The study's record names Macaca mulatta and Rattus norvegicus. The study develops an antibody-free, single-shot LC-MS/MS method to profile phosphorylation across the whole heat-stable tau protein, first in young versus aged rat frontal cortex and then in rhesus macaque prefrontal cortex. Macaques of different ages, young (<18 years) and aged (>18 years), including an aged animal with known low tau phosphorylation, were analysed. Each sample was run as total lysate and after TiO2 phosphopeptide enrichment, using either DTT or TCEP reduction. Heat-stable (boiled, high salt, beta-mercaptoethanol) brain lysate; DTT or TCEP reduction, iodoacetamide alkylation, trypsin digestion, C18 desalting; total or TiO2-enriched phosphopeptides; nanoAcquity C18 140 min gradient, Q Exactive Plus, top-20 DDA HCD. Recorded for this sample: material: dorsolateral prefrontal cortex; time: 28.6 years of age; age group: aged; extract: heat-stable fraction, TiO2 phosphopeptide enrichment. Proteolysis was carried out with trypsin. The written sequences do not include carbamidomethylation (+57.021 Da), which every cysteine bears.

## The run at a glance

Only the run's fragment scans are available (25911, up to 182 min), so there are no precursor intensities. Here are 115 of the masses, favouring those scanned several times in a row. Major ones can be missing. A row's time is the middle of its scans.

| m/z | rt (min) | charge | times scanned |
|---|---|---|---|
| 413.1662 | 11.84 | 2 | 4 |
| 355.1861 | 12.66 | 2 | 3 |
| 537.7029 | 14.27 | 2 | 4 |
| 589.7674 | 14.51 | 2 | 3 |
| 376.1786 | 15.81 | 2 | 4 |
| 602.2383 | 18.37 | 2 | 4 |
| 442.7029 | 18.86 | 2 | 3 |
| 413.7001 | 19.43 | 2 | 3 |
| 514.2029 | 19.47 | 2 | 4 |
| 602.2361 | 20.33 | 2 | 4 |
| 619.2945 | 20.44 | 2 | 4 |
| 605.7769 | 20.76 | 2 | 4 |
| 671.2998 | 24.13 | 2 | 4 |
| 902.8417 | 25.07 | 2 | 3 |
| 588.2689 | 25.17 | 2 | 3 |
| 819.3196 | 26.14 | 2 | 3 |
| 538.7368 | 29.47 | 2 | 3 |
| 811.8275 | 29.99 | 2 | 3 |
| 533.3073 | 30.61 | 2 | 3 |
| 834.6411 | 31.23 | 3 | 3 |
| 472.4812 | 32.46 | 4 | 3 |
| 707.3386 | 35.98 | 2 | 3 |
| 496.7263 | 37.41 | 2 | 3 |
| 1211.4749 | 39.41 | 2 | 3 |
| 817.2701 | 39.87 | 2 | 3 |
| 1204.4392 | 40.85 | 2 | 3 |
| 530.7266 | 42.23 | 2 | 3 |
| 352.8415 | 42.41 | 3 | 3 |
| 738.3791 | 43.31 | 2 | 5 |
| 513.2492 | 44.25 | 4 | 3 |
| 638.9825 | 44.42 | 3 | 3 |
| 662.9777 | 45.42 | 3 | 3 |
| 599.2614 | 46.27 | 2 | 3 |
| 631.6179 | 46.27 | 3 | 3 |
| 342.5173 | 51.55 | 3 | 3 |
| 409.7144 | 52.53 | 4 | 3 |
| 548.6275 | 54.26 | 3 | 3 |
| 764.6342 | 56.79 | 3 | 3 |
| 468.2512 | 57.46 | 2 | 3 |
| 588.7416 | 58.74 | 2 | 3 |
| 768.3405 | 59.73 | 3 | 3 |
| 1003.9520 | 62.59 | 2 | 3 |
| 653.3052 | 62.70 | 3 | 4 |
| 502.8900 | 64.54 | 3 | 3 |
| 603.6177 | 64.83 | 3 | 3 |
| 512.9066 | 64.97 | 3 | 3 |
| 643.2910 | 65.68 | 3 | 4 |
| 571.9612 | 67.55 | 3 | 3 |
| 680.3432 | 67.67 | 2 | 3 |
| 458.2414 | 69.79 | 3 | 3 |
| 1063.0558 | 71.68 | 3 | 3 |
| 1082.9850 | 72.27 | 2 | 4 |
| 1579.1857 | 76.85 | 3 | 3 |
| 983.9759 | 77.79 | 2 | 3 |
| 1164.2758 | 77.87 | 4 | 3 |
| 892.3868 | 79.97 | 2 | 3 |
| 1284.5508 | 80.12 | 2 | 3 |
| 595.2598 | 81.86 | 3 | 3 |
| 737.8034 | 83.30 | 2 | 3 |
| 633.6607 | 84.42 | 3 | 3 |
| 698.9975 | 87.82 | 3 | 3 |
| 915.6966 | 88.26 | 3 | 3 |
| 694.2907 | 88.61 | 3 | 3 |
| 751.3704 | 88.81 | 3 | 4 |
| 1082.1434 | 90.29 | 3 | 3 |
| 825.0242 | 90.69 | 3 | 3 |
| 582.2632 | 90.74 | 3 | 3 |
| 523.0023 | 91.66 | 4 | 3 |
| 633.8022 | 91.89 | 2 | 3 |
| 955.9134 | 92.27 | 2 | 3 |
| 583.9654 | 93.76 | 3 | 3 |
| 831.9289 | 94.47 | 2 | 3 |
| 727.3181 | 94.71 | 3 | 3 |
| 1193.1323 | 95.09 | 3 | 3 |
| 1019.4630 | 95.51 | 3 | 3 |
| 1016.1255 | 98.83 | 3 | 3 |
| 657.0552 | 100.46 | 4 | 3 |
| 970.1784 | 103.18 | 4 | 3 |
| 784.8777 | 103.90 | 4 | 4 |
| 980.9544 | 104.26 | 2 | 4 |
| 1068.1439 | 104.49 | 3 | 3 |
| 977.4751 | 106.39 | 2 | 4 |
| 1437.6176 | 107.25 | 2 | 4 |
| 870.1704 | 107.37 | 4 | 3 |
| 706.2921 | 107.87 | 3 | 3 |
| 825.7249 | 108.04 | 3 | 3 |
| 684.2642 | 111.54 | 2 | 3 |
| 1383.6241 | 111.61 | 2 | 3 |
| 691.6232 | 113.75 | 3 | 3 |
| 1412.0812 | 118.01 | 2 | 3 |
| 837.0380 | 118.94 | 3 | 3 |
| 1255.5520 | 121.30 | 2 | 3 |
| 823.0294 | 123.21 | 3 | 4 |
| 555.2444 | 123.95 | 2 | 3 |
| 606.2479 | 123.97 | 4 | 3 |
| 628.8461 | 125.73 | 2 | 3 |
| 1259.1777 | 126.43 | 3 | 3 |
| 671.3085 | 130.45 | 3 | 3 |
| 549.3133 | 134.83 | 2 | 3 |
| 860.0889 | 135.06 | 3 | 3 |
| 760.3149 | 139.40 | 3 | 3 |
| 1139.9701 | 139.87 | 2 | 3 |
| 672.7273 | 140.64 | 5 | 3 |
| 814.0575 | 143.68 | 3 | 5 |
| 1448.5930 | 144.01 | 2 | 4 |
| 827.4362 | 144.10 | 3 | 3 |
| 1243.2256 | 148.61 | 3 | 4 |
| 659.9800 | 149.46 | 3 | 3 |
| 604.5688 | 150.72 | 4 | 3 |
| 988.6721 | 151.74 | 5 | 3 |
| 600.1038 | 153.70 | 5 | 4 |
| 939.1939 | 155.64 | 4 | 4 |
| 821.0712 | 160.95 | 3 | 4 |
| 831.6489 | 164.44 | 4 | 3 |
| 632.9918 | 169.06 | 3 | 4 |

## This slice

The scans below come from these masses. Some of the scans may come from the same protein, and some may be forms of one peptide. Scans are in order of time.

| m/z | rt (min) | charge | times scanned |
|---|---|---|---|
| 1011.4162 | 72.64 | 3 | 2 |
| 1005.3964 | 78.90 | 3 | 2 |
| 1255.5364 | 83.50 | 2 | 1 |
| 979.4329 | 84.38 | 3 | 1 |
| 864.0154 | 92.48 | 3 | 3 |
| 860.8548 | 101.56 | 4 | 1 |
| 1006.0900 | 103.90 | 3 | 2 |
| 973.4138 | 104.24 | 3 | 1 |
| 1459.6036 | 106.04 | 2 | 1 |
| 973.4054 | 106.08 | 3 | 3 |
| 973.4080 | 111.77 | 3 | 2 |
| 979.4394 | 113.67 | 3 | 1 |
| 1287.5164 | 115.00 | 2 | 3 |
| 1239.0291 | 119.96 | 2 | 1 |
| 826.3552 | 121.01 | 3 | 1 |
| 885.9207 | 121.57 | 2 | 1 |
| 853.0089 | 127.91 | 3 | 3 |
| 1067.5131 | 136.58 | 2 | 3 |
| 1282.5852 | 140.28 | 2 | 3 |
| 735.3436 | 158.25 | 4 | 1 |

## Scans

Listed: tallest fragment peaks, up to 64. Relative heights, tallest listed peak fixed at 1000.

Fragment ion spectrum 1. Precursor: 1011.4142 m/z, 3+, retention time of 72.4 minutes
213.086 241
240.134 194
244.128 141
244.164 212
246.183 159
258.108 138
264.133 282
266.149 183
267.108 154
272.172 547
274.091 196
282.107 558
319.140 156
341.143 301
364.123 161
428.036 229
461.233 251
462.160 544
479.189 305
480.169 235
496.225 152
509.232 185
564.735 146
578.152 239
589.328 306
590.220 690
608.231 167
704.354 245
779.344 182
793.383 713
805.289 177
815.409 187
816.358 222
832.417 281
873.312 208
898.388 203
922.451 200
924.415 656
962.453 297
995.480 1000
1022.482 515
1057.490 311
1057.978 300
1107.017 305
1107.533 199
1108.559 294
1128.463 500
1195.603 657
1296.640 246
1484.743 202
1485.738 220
Marked peaks:
461.233: y4
589.328: y5 +K
704.354: y6 +D
832.417: y7 +Q
995.480: y8 +Y
1108.559: y9 +L
1195.603: y10 +S
1296.640: y11 +T
1484.743: y13 +TS
924.415: y16 2+ +SEM[Oxidation]
1022.482: y18 2+ +PV
578.152: b5-NH3
805.289: b7-NH3
341.143: PDQ internal
1485.738: y13 isotope
Leading candidate: QSS[Phospho]PDQVS[Phospho]PVSEM[Oxidation]TSTSLYQDKQEGK
Estimated probability: 0.65
Close rivals: QS[Phospho]SPDQVS[Phospho]PVSEM[Oxidation]TSTSLYQDKQEGK, probability 0.20; QS[Phospho]S[Phospho]PDQVSPVSEM[Oxidation]TSTSLYQDKQEGK, probability 0.05
The fragments leave the site open.
Protein: Microtubule-associated protein 1B (EGK_16567, G7MU92)

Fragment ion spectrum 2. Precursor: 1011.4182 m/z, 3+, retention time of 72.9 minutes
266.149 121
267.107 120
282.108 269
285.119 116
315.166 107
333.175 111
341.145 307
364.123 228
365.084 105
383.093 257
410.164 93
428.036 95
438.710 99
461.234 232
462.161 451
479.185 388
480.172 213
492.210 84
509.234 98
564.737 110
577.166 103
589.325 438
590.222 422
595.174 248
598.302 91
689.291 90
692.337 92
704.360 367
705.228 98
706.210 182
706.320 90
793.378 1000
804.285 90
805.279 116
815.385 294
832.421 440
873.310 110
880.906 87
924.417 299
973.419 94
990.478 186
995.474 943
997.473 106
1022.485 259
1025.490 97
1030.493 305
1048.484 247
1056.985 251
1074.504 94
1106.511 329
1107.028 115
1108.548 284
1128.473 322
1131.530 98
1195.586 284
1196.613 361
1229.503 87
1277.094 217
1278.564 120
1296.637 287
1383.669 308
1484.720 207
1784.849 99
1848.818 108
Marked peaks:
333.175: y3 +EGK
461.234: y4 +Q
589.325: y5 +K
704.360: y6 +D
832.421: y7 +Q
995.474: y8 +Y
1108.548: y9 +L
1195.586: y10 +S
598.302: y10 2+
1296.637: y11 +T
1383.669: y12 +S
692.337: y12 2+
1484.720: y13 +T
880.906: y15 2+ +EM[Oxidation]
924.417: y16 2+ +S
1022.485: y18 2+ +PV
383.093: b3 +QSS[Phospho]
595.174: b5 +PD
315.166: y3-H2O
815.385: y7-NH3
990.478: y18-CH4SO 2+
1056.985: y19-H3PO4 2+
1106.511: y20-H3PO4 2+
285.119: b3-H3PO4
365.084: b3-H2O
577.166: b5-H2O
705.228: b6-H2O
706.210: b6-NH3
804.285: b7-H2O
805.279: b7-NH3
341.145: PDQ internal
364.123: VS[Phospho]P internal
Leading candidate: QSS[Phospho]PDQVS[Phospho]PVSEM[Oxidation]TSTSLYQDKQEGK
Estimated probability: 0.85
Close rivals: QS[Phospho]SPDQVS[Phospho]PVSEM[Oxidation]TSTSLYQDKQEGK, probability 0.15
The fragments leave the site open.
Protein: Microtubule-associated protein 1B (EGK_16567, G7MU92)

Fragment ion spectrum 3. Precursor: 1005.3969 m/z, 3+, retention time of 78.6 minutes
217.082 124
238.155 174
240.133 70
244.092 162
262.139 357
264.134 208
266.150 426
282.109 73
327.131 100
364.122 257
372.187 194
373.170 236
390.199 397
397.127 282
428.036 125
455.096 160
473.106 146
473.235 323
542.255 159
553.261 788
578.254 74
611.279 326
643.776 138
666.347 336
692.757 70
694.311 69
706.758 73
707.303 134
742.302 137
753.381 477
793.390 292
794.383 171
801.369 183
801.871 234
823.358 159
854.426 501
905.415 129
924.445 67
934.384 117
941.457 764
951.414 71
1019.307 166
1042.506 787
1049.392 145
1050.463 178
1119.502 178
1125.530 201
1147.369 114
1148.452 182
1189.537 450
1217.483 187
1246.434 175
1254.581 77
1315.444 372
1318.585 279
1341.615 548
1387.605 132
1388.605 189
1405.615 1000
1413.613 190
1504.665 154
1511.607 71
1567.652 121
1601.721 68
Marked peaks:
262.139: y2 +DK
390.199: y3 +Q
553.261: y4 +Y
666.347: y5 +L
753.381: y6 +S
854.426: y7 +T
941.457: y8 +S
1042.506: y9 +T
1189.537: y10 +M[Oxidation]
1318.585: y11 +E
1405.615: y12 +S
1504.665: y13 +V
1601.721: y14 +P
801.369: y14 2+
217.082: b2 +SE
473.235: b4 +KQ
1019.307: b8
1147.369: b9 +Q
1246.434: b10 +V
372.187: y3-H2O
373.170: y3-NH3
1254.581: y11-CH4SO
1341.615: y12-CH4SO
1387.605: y12-H2O
1388.605: y12-NH3
694.311: y12-H2O 2+
542.255: b5-H3PO4
1049.392: b9-H3PO4
1148.452: b10-H3PO4
1315.444: b11-H3PO4
706.758: b12-H3PO4 2+
244.092: DQ internal
801.871: y14 2+ isotope
Leading candidate: SEKQS[Phospho]S[Phospho]PDQVS[Phospho]PVSEM[Oxidation]TSTSLYQDK
Estimated probability: 0.98
Protein: Microtubule-associated protein 1B (EGK_16567, G7MU92)

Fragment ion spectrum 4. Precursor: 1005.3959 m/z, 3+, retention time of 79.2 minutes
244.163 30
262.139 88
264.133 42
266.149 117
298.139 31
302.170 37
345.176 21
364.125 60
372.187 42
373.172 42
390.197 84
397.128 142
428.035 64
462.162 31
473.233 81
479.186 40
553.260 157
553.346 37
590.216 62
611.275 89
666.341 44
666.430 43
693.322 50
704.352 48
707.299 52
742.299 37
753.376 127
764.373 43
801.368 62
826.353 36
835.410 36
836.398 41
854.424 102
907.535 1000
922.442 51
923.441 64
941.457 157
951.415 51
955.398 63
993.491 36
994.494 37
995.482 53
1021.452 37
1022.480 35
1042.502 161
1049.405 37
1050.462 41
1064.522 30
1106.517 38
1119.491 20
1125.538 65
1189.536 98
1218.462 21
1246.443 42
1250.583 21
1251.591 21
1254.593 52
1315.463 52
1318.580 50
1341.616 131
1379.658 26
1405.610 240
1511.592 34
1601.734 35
The same precursor as scan 3. Shared peaks include that scan's y7, y8, y9, y10, y11, y12, y14 and y14 2+.
Marked peaks:
262.139: y2 +DK
390.197: y3 +Q
553.260: y4 +Y
666.341: y5 +L
753.376: y6 +S
854.424: y7 +T
941.457: y8 +S
1042.502: y9 +T
1189.536: y10 +M[Oxidation]
1318.580: y11 +E
1405.610: y12 +S
1601.734: y14 +PV
801.368: y14 2+
345.176: b3 +SEK
473.233: b4 +Q
1246.443: b10
372.187: y3-H2O
373.172: y3-NH3
923.441: y8-H2O
1125.538: y10-CH4SO
1341.616: y12-CH4SO
1315.463: b11-H3PO4
302.170: TSL internal
364.125: VS[Phospho]P internal
Leading candidate: SEKQS[Phospho]S[Phospho]PDQVS[Phospho]PVSEM[Oxidation]TSTSLYQDK
Estimated probability: 0.90
Protein: Microtubule-associated protein 1B (EGK_16567, G7MU92)

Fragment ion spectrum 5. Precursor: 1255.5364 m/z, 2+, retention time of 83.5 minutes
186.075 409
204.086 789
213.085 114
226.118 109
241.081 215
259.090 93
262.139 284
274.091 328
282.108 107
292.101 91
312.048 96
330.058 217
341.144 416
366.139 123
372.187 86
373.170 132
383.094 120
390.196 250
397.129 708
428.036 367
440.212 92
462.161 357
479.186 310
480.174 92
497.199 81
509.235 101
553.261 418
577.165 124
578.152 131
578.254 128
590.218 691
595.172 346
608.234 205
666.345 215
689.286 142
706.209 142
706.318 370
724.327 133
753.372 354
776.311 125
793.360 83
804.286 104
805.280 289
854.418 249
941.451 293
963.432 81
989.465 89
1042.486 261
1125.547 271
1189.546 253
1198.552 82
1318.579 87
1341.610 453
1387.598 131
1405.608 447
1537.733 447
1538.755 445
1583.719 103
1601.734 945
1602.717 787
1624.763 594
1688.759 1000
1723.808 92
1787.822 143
Relative to scan 4, the neutral mass is about 504.11 Da lighter. Shared peaks include that scan's y6, y7, y8, y9, y10, y11, y12 and y14.
Marked peaks:
262.139: y2 +DK
390.196: y3 +Q
553.261: y4 +Y
666.345: y5 +L
753.372: y6 +S
854.418: y7 +T
941.451: y8 +S
1042.486: y9 +T
1189.546: y10 +M[Oxidation]
1318.579: y11 +E
1405.608: y12 +S
1601.734: y14 +PV
1688.759: y15 +S
1787.822: y16 +V
383.094: b3 +QSS[Phospho]
595.172: b5 +PD
372.187: y3-H2O
373.170: y3-NH3
1341.610: y12-CH4SO
1387.598: y12-H2O
1537.733: y14-CH4SO
1583.719: y14-H2O
1624.763: y15-CH4SO
497.199: b5-H3PO4
577.165: b5-H2O
578.152: b5-NH3
706.209: b6-NH3
724.327: b7-H3PO4
804.286: b7-H2O
805.280: b7-NH3
213.085: PD internal
341.144: PDQ internal
440.212: PDQV internal
Leading candidate: QSS[Phospho]PDQVSPVSEM[Oxidation]TSTSLYQDK
Estimated probability: 0.80
Close rivals: QS[Phospho]SPDQVSPVSEM[Oxidation]TSTSLYQDK, probability 0.20
The fragments leave the site open.
Protein: Microtubule-associated protein 1B (EGK_16567, G7MU92)

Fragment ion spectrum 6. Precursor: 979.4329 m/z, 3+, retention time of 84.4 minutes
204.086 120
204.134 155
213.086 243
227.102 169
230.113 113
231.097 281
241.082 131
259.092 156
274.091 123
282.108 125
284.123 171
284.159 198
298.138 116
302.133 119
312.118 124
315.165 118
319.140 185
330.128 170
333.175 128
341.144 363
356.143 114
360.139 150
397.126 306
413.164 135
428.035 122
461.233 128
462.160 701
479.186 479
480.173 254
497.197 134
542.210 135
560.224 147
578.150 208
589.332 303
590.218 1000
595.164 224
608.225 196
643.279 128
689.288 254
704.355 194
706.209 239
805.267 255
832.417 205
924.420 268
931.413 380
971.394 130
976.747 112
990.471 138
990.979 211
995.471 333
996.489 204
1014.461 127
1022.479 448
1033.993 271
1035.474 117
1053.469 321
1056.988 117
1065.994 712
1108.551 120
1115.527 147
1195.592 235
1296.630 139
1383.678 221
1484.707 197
Relative to scan 2, this peptide measures about 95.96 Da lighter. The peaks in common include that scan's y6, y7, y8, y9, y10, y11, y12 and y13.
Marked peaks:
204.134: y2 +GK
333.175: y3 +E
461.233: y4 +Q
589.332: y5 +K
704.355: y6 +D
832.417: y7 +Q
995.471: y8 +Y
1108.551: y9 +L
1195.592: y10 +S
1296.630: y11 +T
1383.678: y12 +S
1484.707: y13 +T
1014.461: y18 2+
595.164: b5
315.165: y3-H2O
497.197: b5-H3PO4
578.150: b5-NH3
706.209: b6-NH3
805.267: b7-NH3
284.159: VSP internal
341.144: PDQ internal
Leading candidate: QSS[Phospho]PDQVSPVSEMTSTSLYQDKQEGK
Estimated probability: 0.70
Close rivals: QS[Phospho]SPDQVSPVSEMTSTSLYQDKQEGK, probability 0.25
The fragments leave the site open.
Protein: Microtubule-associated protein 1B (EGK_16567, G7MU92)

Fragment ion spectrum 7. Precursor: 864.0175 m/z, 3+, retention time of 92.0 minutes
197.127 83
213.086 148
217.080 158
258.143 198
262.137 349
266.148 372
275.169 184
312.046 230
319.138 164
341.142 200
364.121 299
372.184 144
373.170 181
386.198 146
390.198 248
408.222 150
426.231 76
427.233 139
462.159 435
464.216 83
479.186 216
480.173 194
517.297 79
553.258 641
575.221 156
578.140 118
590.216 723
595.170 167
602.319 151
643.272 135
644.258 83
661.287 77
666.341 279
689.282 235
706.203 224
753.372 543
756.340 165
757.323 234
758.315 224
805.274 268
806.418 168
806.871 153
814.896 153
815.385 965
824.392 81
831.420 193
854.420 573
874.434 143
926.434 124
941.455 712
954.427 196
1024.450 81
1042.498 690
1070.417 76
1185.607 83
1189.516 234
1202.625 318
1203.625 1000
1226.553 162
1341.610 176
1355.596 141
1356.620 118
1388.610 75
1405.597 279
Compared with scan 4, the neutral mass is about 424.14 Da lighter. Recurring here: scan 4's y3, y4, y5, y6, y7, y8, y9 and y12.
Marked peaks:
262.137: y2 +DK
390.198: y3 +Q
553.258: y4 +Y
666.341: y5 +L
753.372: y6 +S
854.420: y7 +T
941.455: y8 +S
1042.498: y9 +T
1405.597: y12 +SEM[Oxidation]
595.170: b5
372.184: y3-H2O
373.170: y3-NH3
1341.610: y12-CH4SO
578.140: b5-NH3
706.203: b6-NH3
805.274: b7-NH3
341.142: PDQ internal
Leading candidate: QSS[Phospho]PDQVS[Phospho]PVSEM[Oxidation]TSTSLYQDK
Estimated probability: 0.65
Close rivals: QS[Phospho]SPDQVS[Phospho]PVSEM[Oxidation]TSTSLYQDK, probability 0.20
The fragments leave the site open.
Protein: Microtubule-associated protein 1B (EGK_16567, G7MU92)

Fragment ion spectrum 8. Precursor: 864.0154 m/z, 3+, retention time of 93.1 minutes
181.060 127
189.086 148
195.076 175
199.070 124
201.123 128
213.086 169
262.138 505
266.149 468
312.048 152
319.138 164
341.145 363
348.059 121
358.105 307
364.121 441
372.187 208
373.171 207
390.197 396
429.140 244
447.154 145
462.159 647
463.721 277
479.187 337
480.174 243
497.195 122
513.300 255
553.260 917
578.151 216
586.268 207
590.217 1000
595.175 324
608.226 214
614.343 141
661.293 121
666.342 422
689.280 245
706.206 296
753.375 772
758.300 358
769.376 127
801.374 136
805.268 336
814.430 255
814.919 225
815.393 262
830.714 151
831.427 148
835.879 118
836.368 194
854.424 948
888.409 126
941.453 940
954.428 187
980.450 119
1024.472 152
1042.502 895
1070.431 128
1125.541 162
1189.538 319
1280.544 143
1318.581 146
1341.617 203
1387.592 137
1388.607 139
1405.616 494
Compared with scan 4, this peptide measures about 424.14 Da lighter. Shared peaks include scan 4's y6, y7, y8, y9, y10, y11, y12 and y14 2+.
Marked peaks:
262.138: y2 +DK
390.197: y3 +Q
553.260: y4 +Y
666.342: y5 +L
753.375: y6 +S
854.424: y7 +T
941.453: y8 +S
1042.502: y9 +T
1189.538: y10 +M[Oxidation]
1318.581: y11 +E
1405.616: y12 +S
801.374: y14 2+ +PV
595.175: b5
372.187: y3-H2O
373.171: y3-NH3
1125.541: y10-CH4SO
586.268: y10-H2O 2+
1341.617: y12-CH4SO
1387.592: y12-H2O
835.879: y15-H3PO4 2+
199.070: b2-NH3
497.195: b5-H3PO4
578.151: b5-NH3
706.206: b6-NH3
805.268: b7-NH3
189.086: TS internal
201.123: SL internal
213.086: PD internal
341.145: PDQ internal
1388.607: y12-H2O isotope
Leading candidate: QSS[Phospho]PDQVS[Phospho]PVSEM[Oxidation]TSTSLYQDK
Estimated probability: 0.90
Close rivals: QS[Phospho]SPDQVS[Phospho]PVSEM[Oxidation]TSTSLYQDK, probability 0.05
The fragments leave the site open.
Protein: Microtubule-associated protein 1B (EGK_16567, G7MU92)

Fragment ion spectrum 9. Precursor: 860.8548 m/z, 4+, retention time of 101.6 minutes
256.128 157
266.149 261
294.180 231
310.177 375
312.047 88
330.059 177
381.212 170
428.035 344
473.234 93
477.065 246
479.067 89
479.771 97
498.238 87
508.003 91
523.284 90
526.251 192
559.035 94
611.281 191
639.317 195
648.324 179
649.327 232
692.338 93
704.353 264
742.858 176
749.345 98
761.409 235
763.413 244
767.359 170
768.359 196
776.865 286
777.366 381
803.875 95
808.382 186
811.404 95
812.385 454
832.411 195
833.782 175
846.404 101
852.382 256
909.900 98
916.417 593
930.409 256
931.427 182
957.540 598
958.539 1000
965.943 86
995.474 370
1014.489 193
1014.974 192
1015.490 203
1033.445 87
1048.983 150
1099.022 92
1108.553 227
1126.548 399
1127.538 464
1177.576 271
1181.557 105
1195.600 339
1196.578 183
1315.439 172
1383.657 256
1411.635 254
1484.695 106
Compared with scan 2, this peptide measures about 408.16 Da heavier. Shared peaks include scan 2's y6, y7, y8, y9, y10, y12, y12 2+ and y13.
Marked peaks:
704.353: y6
832.411: y7 +Q
995.474: y8 +Y
498.238: y8 2+
1108.553: y9 +L
1195.600: y10 +S
1383.657: y12 +ST
692.338: y12 2+
1484.695: y13 +T
742.858: y13 2+
808.382: y14 2+ +M
916.417: y16 2+ +SE
611.281: y16 3+
965.943: y17 2+ +V
1014.489: y18 2+ +P
473.234: b4
1177.576: y10-H2O
1048.983: y19-H3PO4 2+
1315.439: b11-H3PO4
Leading candidate: SEKQS[Phospho]S[Phospho]PDQVS[Phospho]PVSEMTSTSLYQDKQEGK
Estimated probability: 0.70
Close rivals: S[Phospho]EKQSS[Phospho]PDQVS[Phospho]PVSEMTSTSLYQDKQEGK, probability 0.10
The fragments leave the site open.
Protein: Microtubule-associated protein 1B (EGK_16567, G7MU92), if the peptide is right

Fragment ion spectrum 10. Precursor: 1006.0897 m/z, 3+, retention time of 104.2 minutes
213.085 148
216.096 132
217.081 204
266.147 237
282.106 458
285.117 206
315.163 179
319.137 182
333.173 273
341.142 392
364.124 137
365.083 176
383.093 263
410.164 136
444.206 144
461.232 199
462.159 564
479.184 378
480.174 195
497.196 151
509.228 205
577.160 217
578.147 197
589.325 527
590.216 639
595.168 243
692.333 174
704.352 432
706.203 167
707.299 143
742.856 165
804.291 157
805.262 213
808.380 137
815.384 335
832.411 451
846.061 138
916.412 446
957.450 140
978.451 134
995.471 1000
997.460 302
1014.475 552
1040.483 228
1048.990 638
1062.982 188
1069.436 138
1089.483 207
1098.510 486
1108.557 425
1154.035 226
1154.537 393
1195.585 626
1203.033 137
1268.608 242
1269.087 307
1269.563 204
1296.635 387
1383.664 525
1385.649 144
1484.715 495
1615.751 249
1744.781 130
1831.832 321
Compared with scan 2, the neutral mass is about 15.99 Da lighter. Shared peaks include that scan's y7, y8, y9, y10, y11, y12, y12 2+ and y13. Moved by the same mass, divided by the ion's charge: that scan's y16 2+ to 916.412, y18 2+ to 1014.475.
Marked peaks:
333.173: y3 +EGK
461.232: y4 +Q
589.325: y5 +K
704.352: y6 +D
832.411: y7 +Q
995.471: y8 +Y
1108.557: y9 +L
1195.585: y10 +S
1296.635: y11 +T
1383.664: y12 +S
692.333: y12 2+
1484.715: y13 +T
742.856: y13 2+
1615.751: y14 +M
808.380: y14 2+
1744.781: y15 +E
1831.832: y16 +S
916.412: y16 2+
1014.475: y18 2+ +PV
216.096: b2 +QS
383.093: b3 +S[Phospho]
595.168: b5 +PD
315.163: y3-H2O
444.206: y4-NH3
815.384: y7-NH3
978.451: y8-NH3
1048.990: y19-H3PO4 2+
1098.510: y20-H3PO4 2+
1203.033: y21-NH3 2+
285.117: b3-H3PO4
365.083: b3-H2O
497.196: b5-H3PO4
577.160: b5-H2O
578.147: b5-NH3
706.203: b6-NH3
804.291: b7-H2O
805.262: b7-NH3
213.085: PD internal
217.081: SE internal
341.142: PDQ internal
364.124: VS[Phospho]P internal
Leading candidate: QSS[Phospho]PDQVS[Phospho]PVSEMTSTSLYQDKQEGK
Estimated probability: 0.98
Protein: Microtubule-associated protein 1B (EGK_16567, G7MU92)

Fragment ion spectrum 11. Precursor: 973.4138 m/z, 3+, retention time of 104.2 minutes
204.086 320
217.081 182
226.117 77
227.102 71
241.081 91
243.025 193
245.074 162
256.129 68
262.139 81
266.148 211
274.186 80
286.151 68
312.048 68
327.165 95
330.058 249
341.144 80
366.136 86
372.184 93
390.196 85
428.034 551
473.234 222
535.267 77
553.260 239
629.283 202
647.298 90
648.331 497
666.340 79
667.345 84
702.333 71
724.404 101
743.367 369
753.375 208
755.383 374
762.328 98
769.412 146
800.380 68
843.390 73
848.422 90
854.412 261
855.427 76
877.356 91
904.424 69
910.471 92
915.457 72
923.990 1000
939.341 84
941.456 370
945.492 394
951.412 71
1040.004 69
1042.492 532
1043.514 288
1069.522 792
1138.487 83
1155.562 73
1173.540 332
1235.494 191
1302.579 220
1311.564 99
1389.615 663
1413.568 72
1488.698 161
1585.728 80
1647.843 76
Compared with scan 4, this peptide measures about 95.95 Da lighter. Recurring here: that scan's y2, y3, y4, y5, y6, y7, y8 and y9.
Marked peaks:
262.139: y2 +DK
390.196: y3 +Q
553.260: y4 +Y
666.340: y5 +L
753.375: y6 +S
854.412: y7 +T
941.456: y8 +S
1042.492: y9 +T
1173.540: y10 +M
1302.579: y11 +E
1389.615: y12 +S
1488.698: y13 +V
1585.728: y14 +P
217.081: b2 +SE
473.234: b4 +KQ
939.341: b8
372.184: y3-H2O
648.331: y5-H2O
327.165: b3-H2O
629.283: b6-H3PO4
1235.494: b11-H3PO4
341.144: PDQ internal
Leading candidate: SEKQSS[Phospho]PDQVS[Phospho]PVSEMTSTSLYQDK
Estimated probability: 0.70
Close rivals: SEKQS[Phospho]SPDQVS[Phospho]PVSEMTSTSLYQDK, probability 0.20
The fragments leave the site open.
Protein: Microtubule-associated protein 1B (EGK_16567, G7MU92)

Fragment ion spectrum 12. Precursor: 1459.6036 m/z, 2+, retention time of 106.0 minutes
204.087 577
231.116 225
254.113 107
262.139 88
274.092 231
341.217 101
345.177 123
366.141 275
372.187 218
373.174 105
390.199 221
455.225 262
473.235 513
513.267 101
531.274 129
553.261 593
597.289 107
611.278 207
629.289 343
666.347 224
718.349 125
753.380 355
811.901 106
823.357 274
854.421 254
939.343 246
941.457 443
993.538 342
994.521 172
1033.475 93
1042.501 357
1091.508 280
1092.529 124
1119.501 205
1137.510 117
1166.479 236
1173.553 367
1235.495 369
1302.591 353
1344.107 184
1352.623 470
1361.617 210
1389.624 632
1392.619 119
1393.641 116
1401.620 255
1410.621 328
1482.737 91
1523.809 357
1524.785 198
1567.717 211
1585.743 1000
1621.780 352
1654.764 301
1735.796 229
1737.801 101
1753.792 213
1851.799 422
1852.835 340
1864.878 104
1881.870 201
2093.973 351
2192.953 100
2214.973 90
Against scan 4, the neutral mass is about 95.97 Da lighter. The peaks in common include scan 4's y2, y3, y4, y5, y6, y7, y8 and y9.
Marked peaks:
262.139: y2 +DK
390.199: y3 +Q
553.261: y4 +Y
666.347: y5 +L
753.380: y6 +S
854.421: y7 +T
941.457: y8 +S
1042.501: y9 +T
1173.553: y10 +M
1302.591: y11 +E
1389.624: y12 +S
1585.743: y14 +PV
1851.799: y16 +VS[Phospho]
345.177: b3 +SEK
473.235: b4 +Q
939.343: b8
1166.479: b10 +QV
372.187: y3-H2O
373.174: y3-NH3
1567.717: y14-H2O
1654.764: y15-H3PO4
1881.870: y17-H3PO4
2093.973: y19-H3PO4
455.225: b4-H2O
629.289: b6-H3PO4
1235.495: b11-H3PO4
1410.621: prec-H3PO4 2+
Leading candidate: SEKQSS[Phospho]PDQVS[Phospho]PVSEMTSTSLYQDK
Estimated probability: 0.70
Close rivals: SEKQS[Phospho]SPDQVS[Phospho]PVSEMTSTSLYQDK, probability 0.25
The fragments leave the site open.
Protein: Microtubule-associated protein 1B (EGK_16567, G7MU92)

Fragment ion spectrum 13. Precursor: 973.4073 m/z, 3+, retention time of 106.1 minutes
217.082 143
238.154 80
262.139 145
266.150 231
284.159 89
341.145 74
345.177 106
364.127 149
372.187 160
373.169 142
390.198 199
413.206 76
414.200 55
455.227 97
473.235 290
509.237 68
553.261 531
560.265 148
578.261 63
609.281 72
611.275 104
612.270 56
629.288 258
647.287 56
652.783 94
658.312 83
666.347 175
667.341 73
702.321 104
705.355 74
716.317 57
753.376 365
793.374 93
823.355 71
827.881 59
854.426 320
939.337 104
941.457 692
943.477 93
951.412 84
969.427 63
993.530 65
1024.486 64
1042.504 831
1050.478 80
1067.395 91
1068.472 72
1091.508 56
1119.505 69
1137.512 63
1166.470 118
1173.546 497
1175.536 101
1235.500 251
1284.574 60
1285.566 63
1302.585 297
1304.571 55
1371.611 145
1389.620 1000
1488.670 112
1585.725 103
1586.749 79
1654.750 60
Against scan 4, the neutral mass is about 95.97 Da lighter. The peaks in common include that scan's y2, y3, y4, y5, y6, y7, y8 and y9.
Marked peaks:
262.139: y2 +DK
390.198: y3 +Q
553.261: y4 +Y
666.347: y5 +L
753.376: y6 +S
854.426: y7 +T
941.457: y8 +S
1042.504: y9 +T
1173.546: y10 +M
1302.585: y11 +E
1389.620: y12 +S
793.374: y14 2+ +PV
217.082: b2 +SE
345.177: b3 +K
473.235: b4 +Q
560.265: b5 +S
939.337: b8 +S[Phospho]PD
1067.395: b9 +Q
1166.470: b10 +V
372.187: y3-H2O
373.169: y3-NH3
1024.486: y9-H2O
1284.574: y11-H2O
1285.566: y11-NH3
1371.611: y12-H2O
1654.750: y15-H3PO4
827.881: y15-H3PO4 2+
455.227: b4-H2O
629.288: b6-H3PO4
969.427: b9-H3PO4
1235.500: b11-H3PO4
716.317: b13-H3PO4 2+
266.150: PVS-H2O internal
284.159: PVS internal
341.145: PDQ internal
364.127: VS[Phospho]P internal
413.206: PVSE internal
Leading candidate: SEKQSS[Phospho]PDQVS[Phospho]PVSEMTSTSLYQDK
Estimated probability: 0.98
Protein: Microtubule-associated protein 1B (EGK_16567, G7MU92)

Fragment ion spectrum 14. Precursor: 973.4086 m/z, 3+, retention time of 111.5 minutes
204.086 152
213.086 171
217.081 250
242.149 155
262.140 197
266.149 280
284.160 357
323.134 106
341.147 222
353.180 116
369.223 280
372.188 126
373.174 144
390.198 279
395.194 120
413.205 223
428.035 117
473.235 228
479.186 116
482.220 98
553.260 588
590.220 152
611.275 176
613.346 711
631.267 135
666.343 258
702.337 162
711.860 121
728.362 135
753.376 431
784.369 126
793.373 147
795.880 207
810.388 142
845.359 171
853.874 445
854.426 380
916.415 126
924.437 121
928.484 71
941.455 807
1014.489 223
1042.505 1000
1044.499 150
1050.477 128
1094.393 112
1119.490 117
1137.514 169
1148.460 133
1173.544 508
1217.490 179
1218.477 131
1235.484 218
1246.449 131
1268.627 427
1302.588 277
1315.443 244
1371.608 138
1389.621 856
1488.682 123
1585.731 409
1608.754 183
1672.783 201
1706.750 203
Same precursor as scan 13, but 5 min later. A modification may sit on another residue here, which would move the fragments between the two sites. Shared peaks include scan 13's y6, y7, y8, y9, y10, y11, y12 and y14 2+.
Marked peaks:
262.140: y2 +DK
390.198: y3 +Q
553.260: y4 +Y
666.343: y5 +L
753.376: y6 +S
854.426: y7 +T
941.455: y8 +S
1042.505: y9 +T
1173.544: y10 +M
1302.588: y11 +E
1389.621: y12 +S
1488.682: y13 +V
1585.731: y14 +P
793.373: y14 2+
1672.783: y15 +S
217.081: b2 +SE
473.235: b4 +KQ
1246.449: b10
372.188: y3-H2O
373.174: y3-NH3
924.437: y8-NH3
1371.608: y12-H2O
784.369: y14-H2O 2+
1148.460: b10-H3PO4
1235.484: b11-H3PO4
213.086: PD internal
266.149: VSP-H2O internal
284.160: VSP internal
341.147: PDQ internal
413.205: PVSE internal
Leading candidate: SEKQS[Phospho]S[Phospho]PDQVSPVSEMTSTSLYQDK
Estimated probability: 0.98
Protein: Microtubule-associated protein 1B (EGK_16567, G7MU92)

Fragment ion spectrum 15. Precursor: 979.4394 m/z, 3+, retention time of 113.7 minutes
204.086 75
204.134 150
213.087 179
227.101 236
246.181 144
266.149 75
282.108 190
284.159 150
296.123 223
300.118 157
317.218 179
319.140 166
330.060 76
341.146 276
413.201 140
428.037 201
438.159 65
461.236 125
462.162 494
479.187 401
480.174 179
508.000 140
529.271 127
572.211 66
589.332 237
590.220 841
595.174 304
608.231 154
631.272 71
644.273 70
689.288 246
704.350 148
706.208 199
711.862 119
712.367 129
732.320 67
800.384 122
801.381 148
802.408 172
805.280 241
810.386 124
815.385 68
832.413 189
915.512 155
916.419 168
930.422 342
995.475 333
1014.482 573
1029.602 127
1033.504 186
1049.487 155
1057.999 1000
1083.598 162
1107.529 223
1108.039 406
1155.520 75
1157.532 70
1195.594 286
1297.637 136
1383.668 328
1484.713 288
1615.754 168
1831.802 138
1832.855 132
Compared with scan 10, the neutral mass is about 79.95 Da lighter. The peaks in common include scan 10's y7, y8, y10, y12, y13, y14, y16 2+ and y18 2+.
Marked peaks:
204.134: y2 +GK
461.236: y4 +QE
589.332: y5 +K
704.350: y6 +D
832.413: y7 +Q
995.475: y8 +Y
1195.594: y10 +SL
1383.668: y12 +ST
1484.713: y13 +T
1615.754: y14 +M
916.419: y16 2+ +SE
1014.482: y18 2+ +PV
1057.999: y19 2+ +S
1107.529: y20 2+ +V
595.174: b5
815.385: y7-NH3
1049.487: y19-NH3 2+
706.208: b6-NH3
805.280: b7-NH3
266.149: VSP-H2O internal
284.159: VSP internal
341.146: PDQ internal
413.201: PVSE internal
1108.039: y20 2+ isotope
Leading candidate: QSS[Phospho]PDQVSPVSEMTSTSLYQDKQEGK
Estimated probability: 0.65
Close rivals: QS[Phospho]SPDQVSPVSEMTSTSLYQDKQEGK, probability 0.20
The fragments leave the site open.
Protein: Microtubule-associated protein 1B (EGK_16567, G7MU92)

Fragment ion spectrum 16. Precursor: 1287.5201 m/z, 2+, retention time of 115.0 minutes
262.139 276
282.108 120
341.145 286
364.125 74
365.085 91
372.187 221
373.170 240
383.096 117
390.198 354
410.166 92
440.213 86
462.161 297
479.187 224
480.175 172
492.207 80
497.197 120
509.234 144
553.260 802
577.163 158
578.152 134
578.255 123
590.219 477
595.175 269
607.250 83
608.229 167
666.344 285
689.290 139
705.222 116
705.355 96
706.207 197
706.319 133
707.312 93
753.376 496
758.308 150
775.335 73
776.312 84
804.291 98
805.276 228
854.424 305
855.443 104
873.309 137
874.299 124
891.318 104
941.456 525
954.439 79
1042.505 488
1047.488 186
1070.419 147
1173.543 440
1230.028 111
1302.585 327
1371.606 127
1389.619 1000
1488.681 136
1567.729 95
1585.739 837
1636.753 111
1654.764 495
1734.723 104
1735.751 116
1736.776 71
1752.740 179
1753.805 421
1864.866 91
Compared with scan 8, the neutral mass is about 16.00 Da lighter. The peaks in common include scan 8's y2, y3, y4, y5, y6, y7, y8 and y9. Shifted by that mass: scan 8's y10 to 1173.543, y11 to 1302.585, y12 to 1389.619.
Marked peaks:
262.139: y2 +DK
390.198: y3 +Q
553.260: y4 +Y
666.344: y5 +L
753.376: y6 +S
854.424: y7 +T
941.456: y8 +S
1042.505: y9 +T
1173.543: y10 +M
1302.585: y11 +E
1389.619: y12 +S
1488.681: y13 +V
1585.739: y14 +P
1752.740: y15 +S[Phospho]
383.096: b3 +QSS[Phospho]
595.175: b5 +PD
372.187: y3-H2O
373.170: y3-NH3
1371.606: y12-H2O
1567.729: y14-H2O
1654.764: y15-H3PO4
1734.723: y15-H2O
1047.488: y19-H3PO4 2+
365.085: b3-H2O
497.197: b5-H3PO4
577.163: b5-H2O
578.152: b5-NH3
705.222: b6-H2O
706.207: b6-NH3
804.291: b7-H2O
805.276: b7-NH3
891.318: b8-H3PO4
341.145: PDQ internal
364.125: VS[Phospho]P internal
440.213: PDQV internal
Leading candidate: QSS[Phospho]PDQVS[Phospho]PVSEMTSTSLYQDK
Estimated probability: 0.85
Close rivals: QS[Phospho]SPDQVS[Phospho]PVSEMTSTSLYQDK, probability 0.15
The fragments leave the site open.
Protein: Microtubule-associated protein 1B (EGK_16567, G7MU92)

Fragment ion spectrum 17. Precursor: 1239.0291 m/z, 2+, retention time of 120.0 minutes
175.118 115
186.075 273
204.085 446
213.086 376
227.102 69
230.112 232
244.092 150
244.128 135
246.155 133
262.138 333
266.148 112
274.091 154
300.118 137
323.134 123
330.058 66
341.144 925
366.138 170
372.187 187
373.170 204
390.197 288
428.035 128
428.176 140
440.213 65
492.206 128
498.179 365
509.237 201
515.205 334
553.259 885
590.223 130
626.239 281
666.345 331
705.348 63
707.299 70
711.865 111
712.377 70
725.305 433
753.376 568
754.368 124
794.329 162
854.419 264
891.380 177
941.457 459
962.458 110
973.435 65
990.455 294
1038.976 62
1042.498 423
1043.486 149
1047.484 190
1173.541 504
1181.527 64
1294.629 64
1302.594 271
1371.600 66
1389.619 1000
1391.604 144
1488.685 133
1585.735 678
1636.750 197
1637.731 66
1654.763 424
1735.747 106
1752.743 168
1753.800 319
Against scan 16, the neutral mass is about 96.98 Da lighter. The peaks in common include that scan's y8, y9, y10, y11, y12, y13, y14 and y15.
Marked peaks:
262.138: y2 +DK
390.197: y3 +Q
553.259: y4 +Y
666.345: y5 +L
753.376: y6 +S
854.419: y7 +T
941.457: y8 +S
1042.498: y9 +T
1173.541: y10 +M
1302.594: y11 +E
1389.619: y12 +S
1488.685: y13 +V
1585.735: y14 +P
1752.743: y15 +S[Phospho]
498.179: b5
626.239: b6 +Q
725.305: b7 +V
244.128: y2-H2O
372.187: y3-H2O
373.170: y3-NH3
1371.600: y12-H2O
1654.763: y15-H3PO4
1753.800: y16-H3PO4
1047.484: y19-H3PO4 2+
707.299: b7-H2O
794.329: b8-H3PO4
891.380: b9-H3PO4
213.086: PD internal
244.092: DQ internal
300.118: SPD internal
341.144: PDQ internal
428.176: SPDQ internal
440.213: PDQV internal
Leading candidate: [Gln->pyro-Glu]-QSSPDQVS[Phospho]PVSEMTSTSLYQDK
Estimated probability: 0.99
Protein: Microtubule-associated protein 1B (EGK_16567, G7MU92)

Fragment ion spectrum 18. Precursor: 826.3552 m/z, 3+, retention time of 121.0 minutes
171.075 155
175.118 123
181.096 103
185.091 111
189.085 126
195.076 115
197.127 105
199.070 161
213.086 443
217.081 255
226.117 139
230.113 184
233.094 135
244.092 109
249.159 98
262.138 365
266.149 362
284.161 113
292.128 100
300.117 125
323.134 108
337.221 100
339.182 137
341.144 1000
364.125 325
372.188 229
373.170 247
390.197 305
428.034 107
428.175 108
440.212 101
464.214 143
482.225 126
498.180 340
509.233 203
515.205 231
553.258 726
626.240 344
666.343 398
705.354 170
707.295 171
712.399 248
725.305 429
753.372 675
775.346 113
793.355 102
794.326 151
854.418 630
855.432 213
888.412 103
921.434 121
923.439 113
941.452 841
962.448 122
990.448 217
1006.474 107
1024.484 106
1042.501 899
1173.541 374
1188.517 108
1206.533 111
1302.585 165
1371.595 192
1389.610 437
Same neutral mass as scan 17, in a different charge state. The peaks in common include scan 17's y5, y6, y7, y8, y9, y10, y11 and y12.
Marked peaks:
262.138: y2 +DK
390.197: y3 +Q
553.258: y4 +Y
666.343: y5 +L
753.372: y6 +S
854.418: y7 +T
941.452: y8 +S
1042.501: y9 +T
1173.541: y10 +M
1302.585: y11 +E
1389.610: y12 +S
199.070: b2 +[Gln->pyro-Glu]-QS
498.180: b5 +SPD
626.240: b6 +Q
725.305: b7 +V
372.188: y3-H2O
373.170: y3-NH3
923.439: y8-H2O
1024.484: y9-H2O
1371.595: y12-H2O
707.295: b7-H2O
794.326: b8-H3PO4
1206.533: b12-H3PO4
171.075: a2
185.091: SP internal
189.085: TS internal
197.127: PV internal
213.086: PD internal
217.081: SE internal
233.094: MT internal
244.092: DQ internal
266.149: PVS-H2O internal
284.161: PVS internal
292.128: YQ internal
300.117: SPD internal
341.144: PDQ internal
364.125: VS[Phospho]P internal
428.175: SPDQ internal
440.212: PDQV internal
Leading candidate: [Gln->pyro-Glu]-QSSPDQVS[Phospho]PVSEMTSTSLYQDK
Estimated probability: 0.98
Protein: Microtubule-associated protein 1B (EGK_16567, G7MU92)

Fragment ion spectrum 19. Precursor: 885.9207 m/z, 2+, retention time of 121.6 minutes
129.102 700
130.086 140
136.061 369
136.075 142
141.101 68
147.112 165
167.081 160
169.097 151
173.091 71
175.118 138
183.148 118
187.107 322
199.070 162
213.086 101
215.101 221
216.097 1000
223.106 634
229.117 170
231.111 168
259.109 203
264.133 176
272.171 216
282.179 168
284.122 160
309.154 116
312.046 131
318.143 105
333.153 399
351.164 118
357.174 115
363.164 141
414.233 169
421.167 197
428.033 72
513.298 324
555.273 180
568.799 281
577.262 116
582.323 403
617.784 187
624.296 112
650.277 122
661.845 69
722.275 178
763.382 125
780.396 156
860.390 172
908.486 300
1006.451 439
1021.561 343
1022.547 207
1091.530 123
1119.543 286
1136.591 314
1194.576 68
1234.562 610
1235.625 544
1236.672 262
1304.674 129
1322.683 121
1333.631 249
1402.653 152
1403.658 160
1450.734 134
Marked peaks:
223.106: y2 +FG
351.164: y3 +Q
1091.530: y10
414.233: b4
513.298: b5 +V
1006.451: b9
1119.543: b10 +I
1234.562: b11 +D
617.784: b11 2+
1333.631: b12 +V
333.153: y3-H2O
421.167: y4-NH3
282.179: b3-NH3
582.323: b6-H3PO4
860.390: b8-H2O
908.486: b9-H3PO4
1021.561: b10-H3PO4
1136.591: b11-H3PO4
568.799: b11-H3PO4 2+
1322.683: b13-H3PO4
1402.653: b13-H2O
661.845: b13-H3PO4 2+
1450.734: b14-H3PO4
169.097: VS-H2O internal
187.107: VS internal
215.101: DV internal
216.097: SQ internal
229.117: ID internal
357.174: QID internal
363.164: SQF internal
555.273: PTQID internal
1403.658: b13-H2O isotope
Leading candidate: KLGDVS[Phospho]PTQIDVSQFG
Estimated probability: 0.99
Protein: Microtubule-associated protein 1B (EGK_16567, G7MU92)

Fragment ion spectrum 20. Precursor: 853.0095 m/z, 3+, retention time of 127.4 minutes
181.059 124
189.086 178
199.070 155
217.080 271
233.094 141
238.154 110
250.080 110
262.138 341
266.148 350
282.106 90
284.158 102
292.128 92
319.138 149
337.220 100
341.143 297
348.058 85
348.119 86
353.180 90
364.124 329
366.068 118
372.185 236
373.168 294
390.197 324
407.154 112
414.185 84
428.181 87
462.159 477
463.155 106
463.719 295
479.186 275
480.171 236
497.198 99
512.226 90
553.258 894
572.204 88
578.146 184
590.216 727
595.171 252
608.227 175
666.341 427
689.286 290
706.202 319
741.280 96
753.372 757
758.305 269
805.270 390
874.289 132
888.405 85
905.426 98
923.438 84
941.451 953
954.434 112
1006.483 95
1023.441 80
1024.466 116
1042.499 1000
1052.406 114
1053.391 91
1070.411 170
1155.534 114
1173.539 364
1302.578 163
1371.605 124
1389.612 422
Against scan 18, the neutral mass is about 79.96 Da heavier. The peaks in common include that scan's y4, y5, y6, y8, y9, y10, y11 and y12. Moved by the same mass: that scan's b5 to 578.146, b6 to 706.202, b7 to 805.270.
Marked peaks:
262.138: y2 +DK
390.197: y3 +Q
553.258: y4 +Y
666.341: y5 +L
753.372: y6 +S
941.451: y8 +ST
1042.499: y9 +T
1173.539: y10 +M
1302.578: y11 +E
1389.612: y12 +S
199.070: b2 +[Gln->pyro-Glu]-QS
366.068: b3 +S[Phospho]
578.146: b5 +PD
706.202: b6 +Q
805.270: b7 +V
372.185: y3-H2O
373.168: y3-NH3
923.438: y8-H2O
1155.534: y10-H2O
1371.605: y12-H2O
181.059: b2-H2O
348.058: b3-H2O
480.171: b5-H3PO4
608.227: b6-H3PO4
874.289: b8-H3PO4
1070.411: b10-H3PO4
189.086: TS internal
217.080: SE internal
233.094: MT internal
266.148: PVS-H2O internal
284.158: PVS internal
292.128: YQ internal
341.143: PDQ internal
348.119: SEM internal
364.124: VS[Phospho]P internal
407.154: YQD internal
Leading candidate: [Gln->pyro-Glu]-QSS[Phospho]PDQVS[Phospho]PVSEMTSTSLYQDK
Estimated probability: 0.95
Protein: Microtubule-associated protein 1B (EGK_16567, G7MU92)

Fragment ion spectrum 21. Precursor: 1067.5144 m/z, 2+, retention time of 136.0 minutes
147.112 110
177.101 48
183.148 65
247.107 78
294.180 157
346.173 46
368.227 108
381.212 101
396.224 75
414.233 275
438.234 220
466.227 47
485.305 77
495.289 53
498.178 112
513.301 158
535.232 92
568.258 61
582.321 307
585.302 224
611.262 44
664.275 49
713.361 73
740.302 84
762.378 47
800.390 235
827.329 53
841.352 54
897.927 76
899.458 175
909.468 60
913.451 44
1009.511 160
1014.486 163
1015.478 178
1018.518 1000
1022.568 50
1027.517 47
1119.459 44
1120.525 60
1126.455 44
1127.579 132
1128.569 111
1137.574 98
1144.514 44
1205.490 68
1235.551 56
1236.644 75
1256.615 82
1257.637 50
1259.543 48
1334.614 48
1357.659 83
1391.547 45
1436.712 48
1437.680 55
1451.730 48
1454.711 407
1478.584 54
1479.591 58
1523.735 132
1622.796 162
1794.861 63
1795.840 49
Marked peaks:
147.112: y1 +K
294.180: y2 +F
381.212: y3 +S
438.234: y4 +G
585.302: y5 +F
713.361: y6 +Q
800.390: y7 +S
899.458: y8 +V
1014.486: y9 +D
1127.579: y10 +I
1256.615: y11 +Q[Deamidated]
414.233: b4
513.301: b5 +V
1120.525: b10
1235.551: b11 +D
1334.614: b12 +V
1436.712: y13-H3PO4
1523.735: y14-H3PO4
1622.796: y15-H3PO4
1794.861: y17-H3PO4
897.927: y17-H3PO4 2+
396.224: b4-H2O
495.289: b5-H2O
582.321: b6-H2O
909.468: b9-H3PO4
1137.574: b11-H3PO4
1236.644: b12-H3PO4
1451.730: b14-H3PO4
485.305: a5
1018.518: prec-H3PO4 2+
Leading candidate: KLGDVSPT[Phospho]Q[Deamidated]IDVSQFGSFK
Estimated probability: 0.90
Protein: Microtubule-associated protein 1B (EGK_16567, G7MU92)

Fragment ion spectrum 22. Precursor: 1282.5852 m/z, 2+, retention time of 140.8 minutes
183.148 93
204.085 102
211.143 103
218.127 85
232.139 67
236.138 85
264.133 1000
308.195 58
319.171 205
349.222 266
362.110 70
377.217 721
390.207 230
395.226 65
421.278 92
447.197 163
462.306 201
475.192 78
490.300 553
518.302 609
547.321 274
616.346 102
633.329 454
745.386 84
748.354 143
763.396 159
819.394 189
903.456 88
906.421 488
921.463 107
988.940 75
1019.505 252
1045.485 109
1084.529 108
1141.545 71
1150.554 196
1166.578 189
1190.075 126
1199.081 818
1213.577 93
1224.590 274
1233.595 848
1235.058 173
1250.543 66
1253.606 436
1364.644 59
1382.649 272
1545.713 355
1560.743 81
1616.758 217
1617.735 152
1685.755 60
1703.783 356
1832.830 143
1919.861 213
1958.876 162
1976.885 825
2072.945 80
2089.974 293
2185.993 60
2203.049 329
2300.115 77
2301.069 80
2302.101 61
Marked peaks:
232.139: y2 +GR
319.171: y3 +S
390.207: y4 +A
518.302: y5 +K
633.329: y6 +D
748.354: y7 +D
819.394: y8 +A
906.421: y9 +S
1019.505: y10 +L
1166.578: y11 +F
1253.606: y12 +S
1382.649: y13 +E
1545.713: y14 +Y
1616.758: y15 +A
1703.783: y16 +S
1832.830: y17 +E
1919.861: y18 +S
1976.885: y19 +G
988.940: y19 2+
2089.974: y20 +I
1045.485: y20 2+
2203.049: y21 +L
2300.115: y22 +P
1150.554: y22 2+
1199.081: y23 2+ +P
362.110: b3 +S[Phospho]PP
475.192: b4 +L
1364.644: y13-H2O
1685.755: y16-H2O
1958.876: y19-H2O
2072.945: y20-NH3
2185.993: y21-NH3
1141.545: y22-H2O 2+
1190.075: y23-H2O 2+
264.133: b3-H3PO4
377.217: b4-H3PO4
490.300: b5-H3PO4
547.321: b6-H3PO4
763.396: b8-H3PO4
921.463: b10-H3PO4
1084.529: b11-H3PO4
1213.577: b12-H3PO4
1560.743: b15-H3PO4
447.197: a4
1233.595: prec-H3PO4 2+
183.148: PL-CO internal
211.143: PL internal
308.195: PPL internal
421.278: PPLI internal
Leading candidate: S[Phospho]PPLIGSESAYESFLSADDKASGR
Estimated probability: 0.99
Protein: Microtubule-associated protein 1B (EGK_16567, G7MU92)

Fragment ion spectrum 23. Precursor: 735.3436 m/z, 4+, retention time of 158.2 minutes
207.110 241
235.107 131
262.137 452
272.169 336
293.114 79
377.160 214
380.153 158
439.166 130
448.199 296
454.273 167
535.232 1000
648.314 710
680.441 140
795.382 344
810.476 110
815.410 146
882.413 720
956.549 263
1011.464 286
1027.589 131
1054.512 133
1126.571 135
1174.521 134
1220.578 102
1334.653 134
Marked peaks:
262.137: y2 +DK
377.160: y3 +D
448.199: y4 +A
535.232: y5 +S
648.314: y6 +L
795.382: y7 +F
882.413: y8 +S
1011.464: y9 +E
1174.521: y10 +Y
380.153: b3 +VLS[Phospho]
1220.578: b10
815.410: b7-H3PO4
207.110: AY-CO internal
235.107: AY internal
Leading candidate: VLS[Phospho]PLRS[Phospho]PPLIGSESAYESFLSADDK
Estimated probability: 0.90
Protein: Microtubule-associated protein 1B (EGK_16567, G7MU92)

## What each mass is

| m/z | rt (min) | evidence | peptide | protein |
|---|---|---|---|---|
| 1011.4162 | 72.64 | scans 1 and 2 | QSS[Phospho]PDQVS[Phospho]PVSEM[Oxidation]TSTSLYQDKQEGK (site uncertain) | Microtubule-associated protein 1B (G7MU92) |
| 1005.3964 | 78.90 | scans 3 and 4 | SEKQS[Phospho]S[Phospho]PDQVS[Phospho]PVSEM[Oxidation]TSTSLYQDK | Microtubule-associated protein 1B (G7MU92) |
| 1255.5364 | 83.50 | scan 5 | QSS[Phospho]PDQVSPVSEM[Oxidation]TSTSLYQDK (site uncertain) | Microtubule-associated protein 1B (G7MU92) |
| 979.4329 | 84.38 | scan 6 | QSS[Phospho]PDQVSPVSEMTSTSLYQDKQEGK (site uncertain) | Microtubule-associated protein 1B (G7MU92) |
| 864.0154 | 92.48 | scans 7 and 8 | QSS[Phospho]PDQVS[Phospho]PVSEM[Oxidation]TSTSLYQDK (site uncertain) | Microtubule-associated protein 1B (G7MU92) |
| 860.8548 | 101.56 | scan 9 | SEKQS[Phospho]S[Phospho]PDQVS[Phospho]PVSEMTSTSLYQDKQEGK (uncertain) | Microtubule-associated protein 1B (G7MU92), if the peptide is right |
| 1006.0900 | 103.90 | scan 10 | QSS[Phospho]PDQVS[Phospho]PVSEMTSTSLYQDKQEGK | Microtubule-associated protein 1B (G7MU92) |
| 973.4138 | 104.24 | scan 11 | SEKQSS[Phospho]PDQVS[Phospho]PVSEMTSTSLYQDK (site uncertain) | Microtubule-associated protein 1B (G7MU92) |
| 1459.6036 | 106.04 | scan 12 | SEKQSS[Phospho]PDQVS[Phospho]PVSEMTSTSLYQDK (site uncertain) | Microtubule-associated protein 1B (G7MU92) |
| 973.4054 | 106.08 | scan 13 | SEKQSS[Phospho]PDQVS[Phospho]PVSEMTSTSLYQDK | Microtubule-associated protein 1B (G7MU92) |
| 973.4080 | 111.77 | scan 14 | SEKQS[Phospho]S[Phospho]PDQVSPVSEMTSTSLYQDK | Microtubule-associated protein 1B (G7MU92) |
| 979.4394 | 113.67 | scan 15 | QSS[Phospho]PDQVSPVSEMTSTSLYQDKQEGK (site uncertain) | Microtubule-associated protein 1B (G7MU92) |
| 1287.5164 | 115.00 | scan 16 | QSS[Phospho]PDQVS[Phospho]PVSEMTSTSLYQDK (site uncertain) | Microtubule-associated protein 1B (G7MU92) |
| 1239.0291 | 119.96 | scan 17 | [Gln->pyro-Glu]-QSSPDQVS[Phospho]PVSEMTSTSLYQDK | Microtubule-associated protein 1B (G7MU92) |
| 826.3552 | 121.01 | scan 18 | [Gln->pyro-Glu]-QSSPDQVS[Phospho]PVSEMTSTSLYQDK | Microtubule-associated protein 1B (G7MU92) |
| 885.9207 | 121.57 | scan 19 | KLGDVS[Phospho]PTQIDVSQFG | Microtubule-associated protein 1B (G7MU92) |
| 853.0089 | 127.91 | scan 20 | [Gln->pyro-Glu]-QSS[Phospho]PDQVS[Phospho]PVSEMTSTSLYQDK | Microtubule-associated protein 1B (G7MU92) |
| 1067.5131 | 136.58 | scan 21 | KLGDVSPT[Phospho]Q[Deamidated]IDVSQFGSFK | Microtubule-associated protein 1B (G7MU92) |
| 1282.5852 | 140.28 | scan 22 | S[Phospho]PPLIGSESAYESFLSADDKASGR | Microtubule-associated protein 1B (G7MU92) |
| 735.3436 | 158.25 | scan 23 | VLS[Phospho]PLRS[Phospho]PPLIGSESAYESFLSADDK | Microtubule-associated protein 1B (G7MU92) |

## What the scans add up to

- Scans 1, 2, 3, 4, 5, 6, 7, 8, 10, 11, 12, 13, 14, 15, 16, 17, 18, 19, 20, 21, 22 and 23: 7 peptides of Microtubule-associated protein 1B (EGK_16567, G7MU92). These scans cover residues 1394-1423, 1433-1461 and 1496-1514 of its 2468 residues. Scan 9 may belong here too.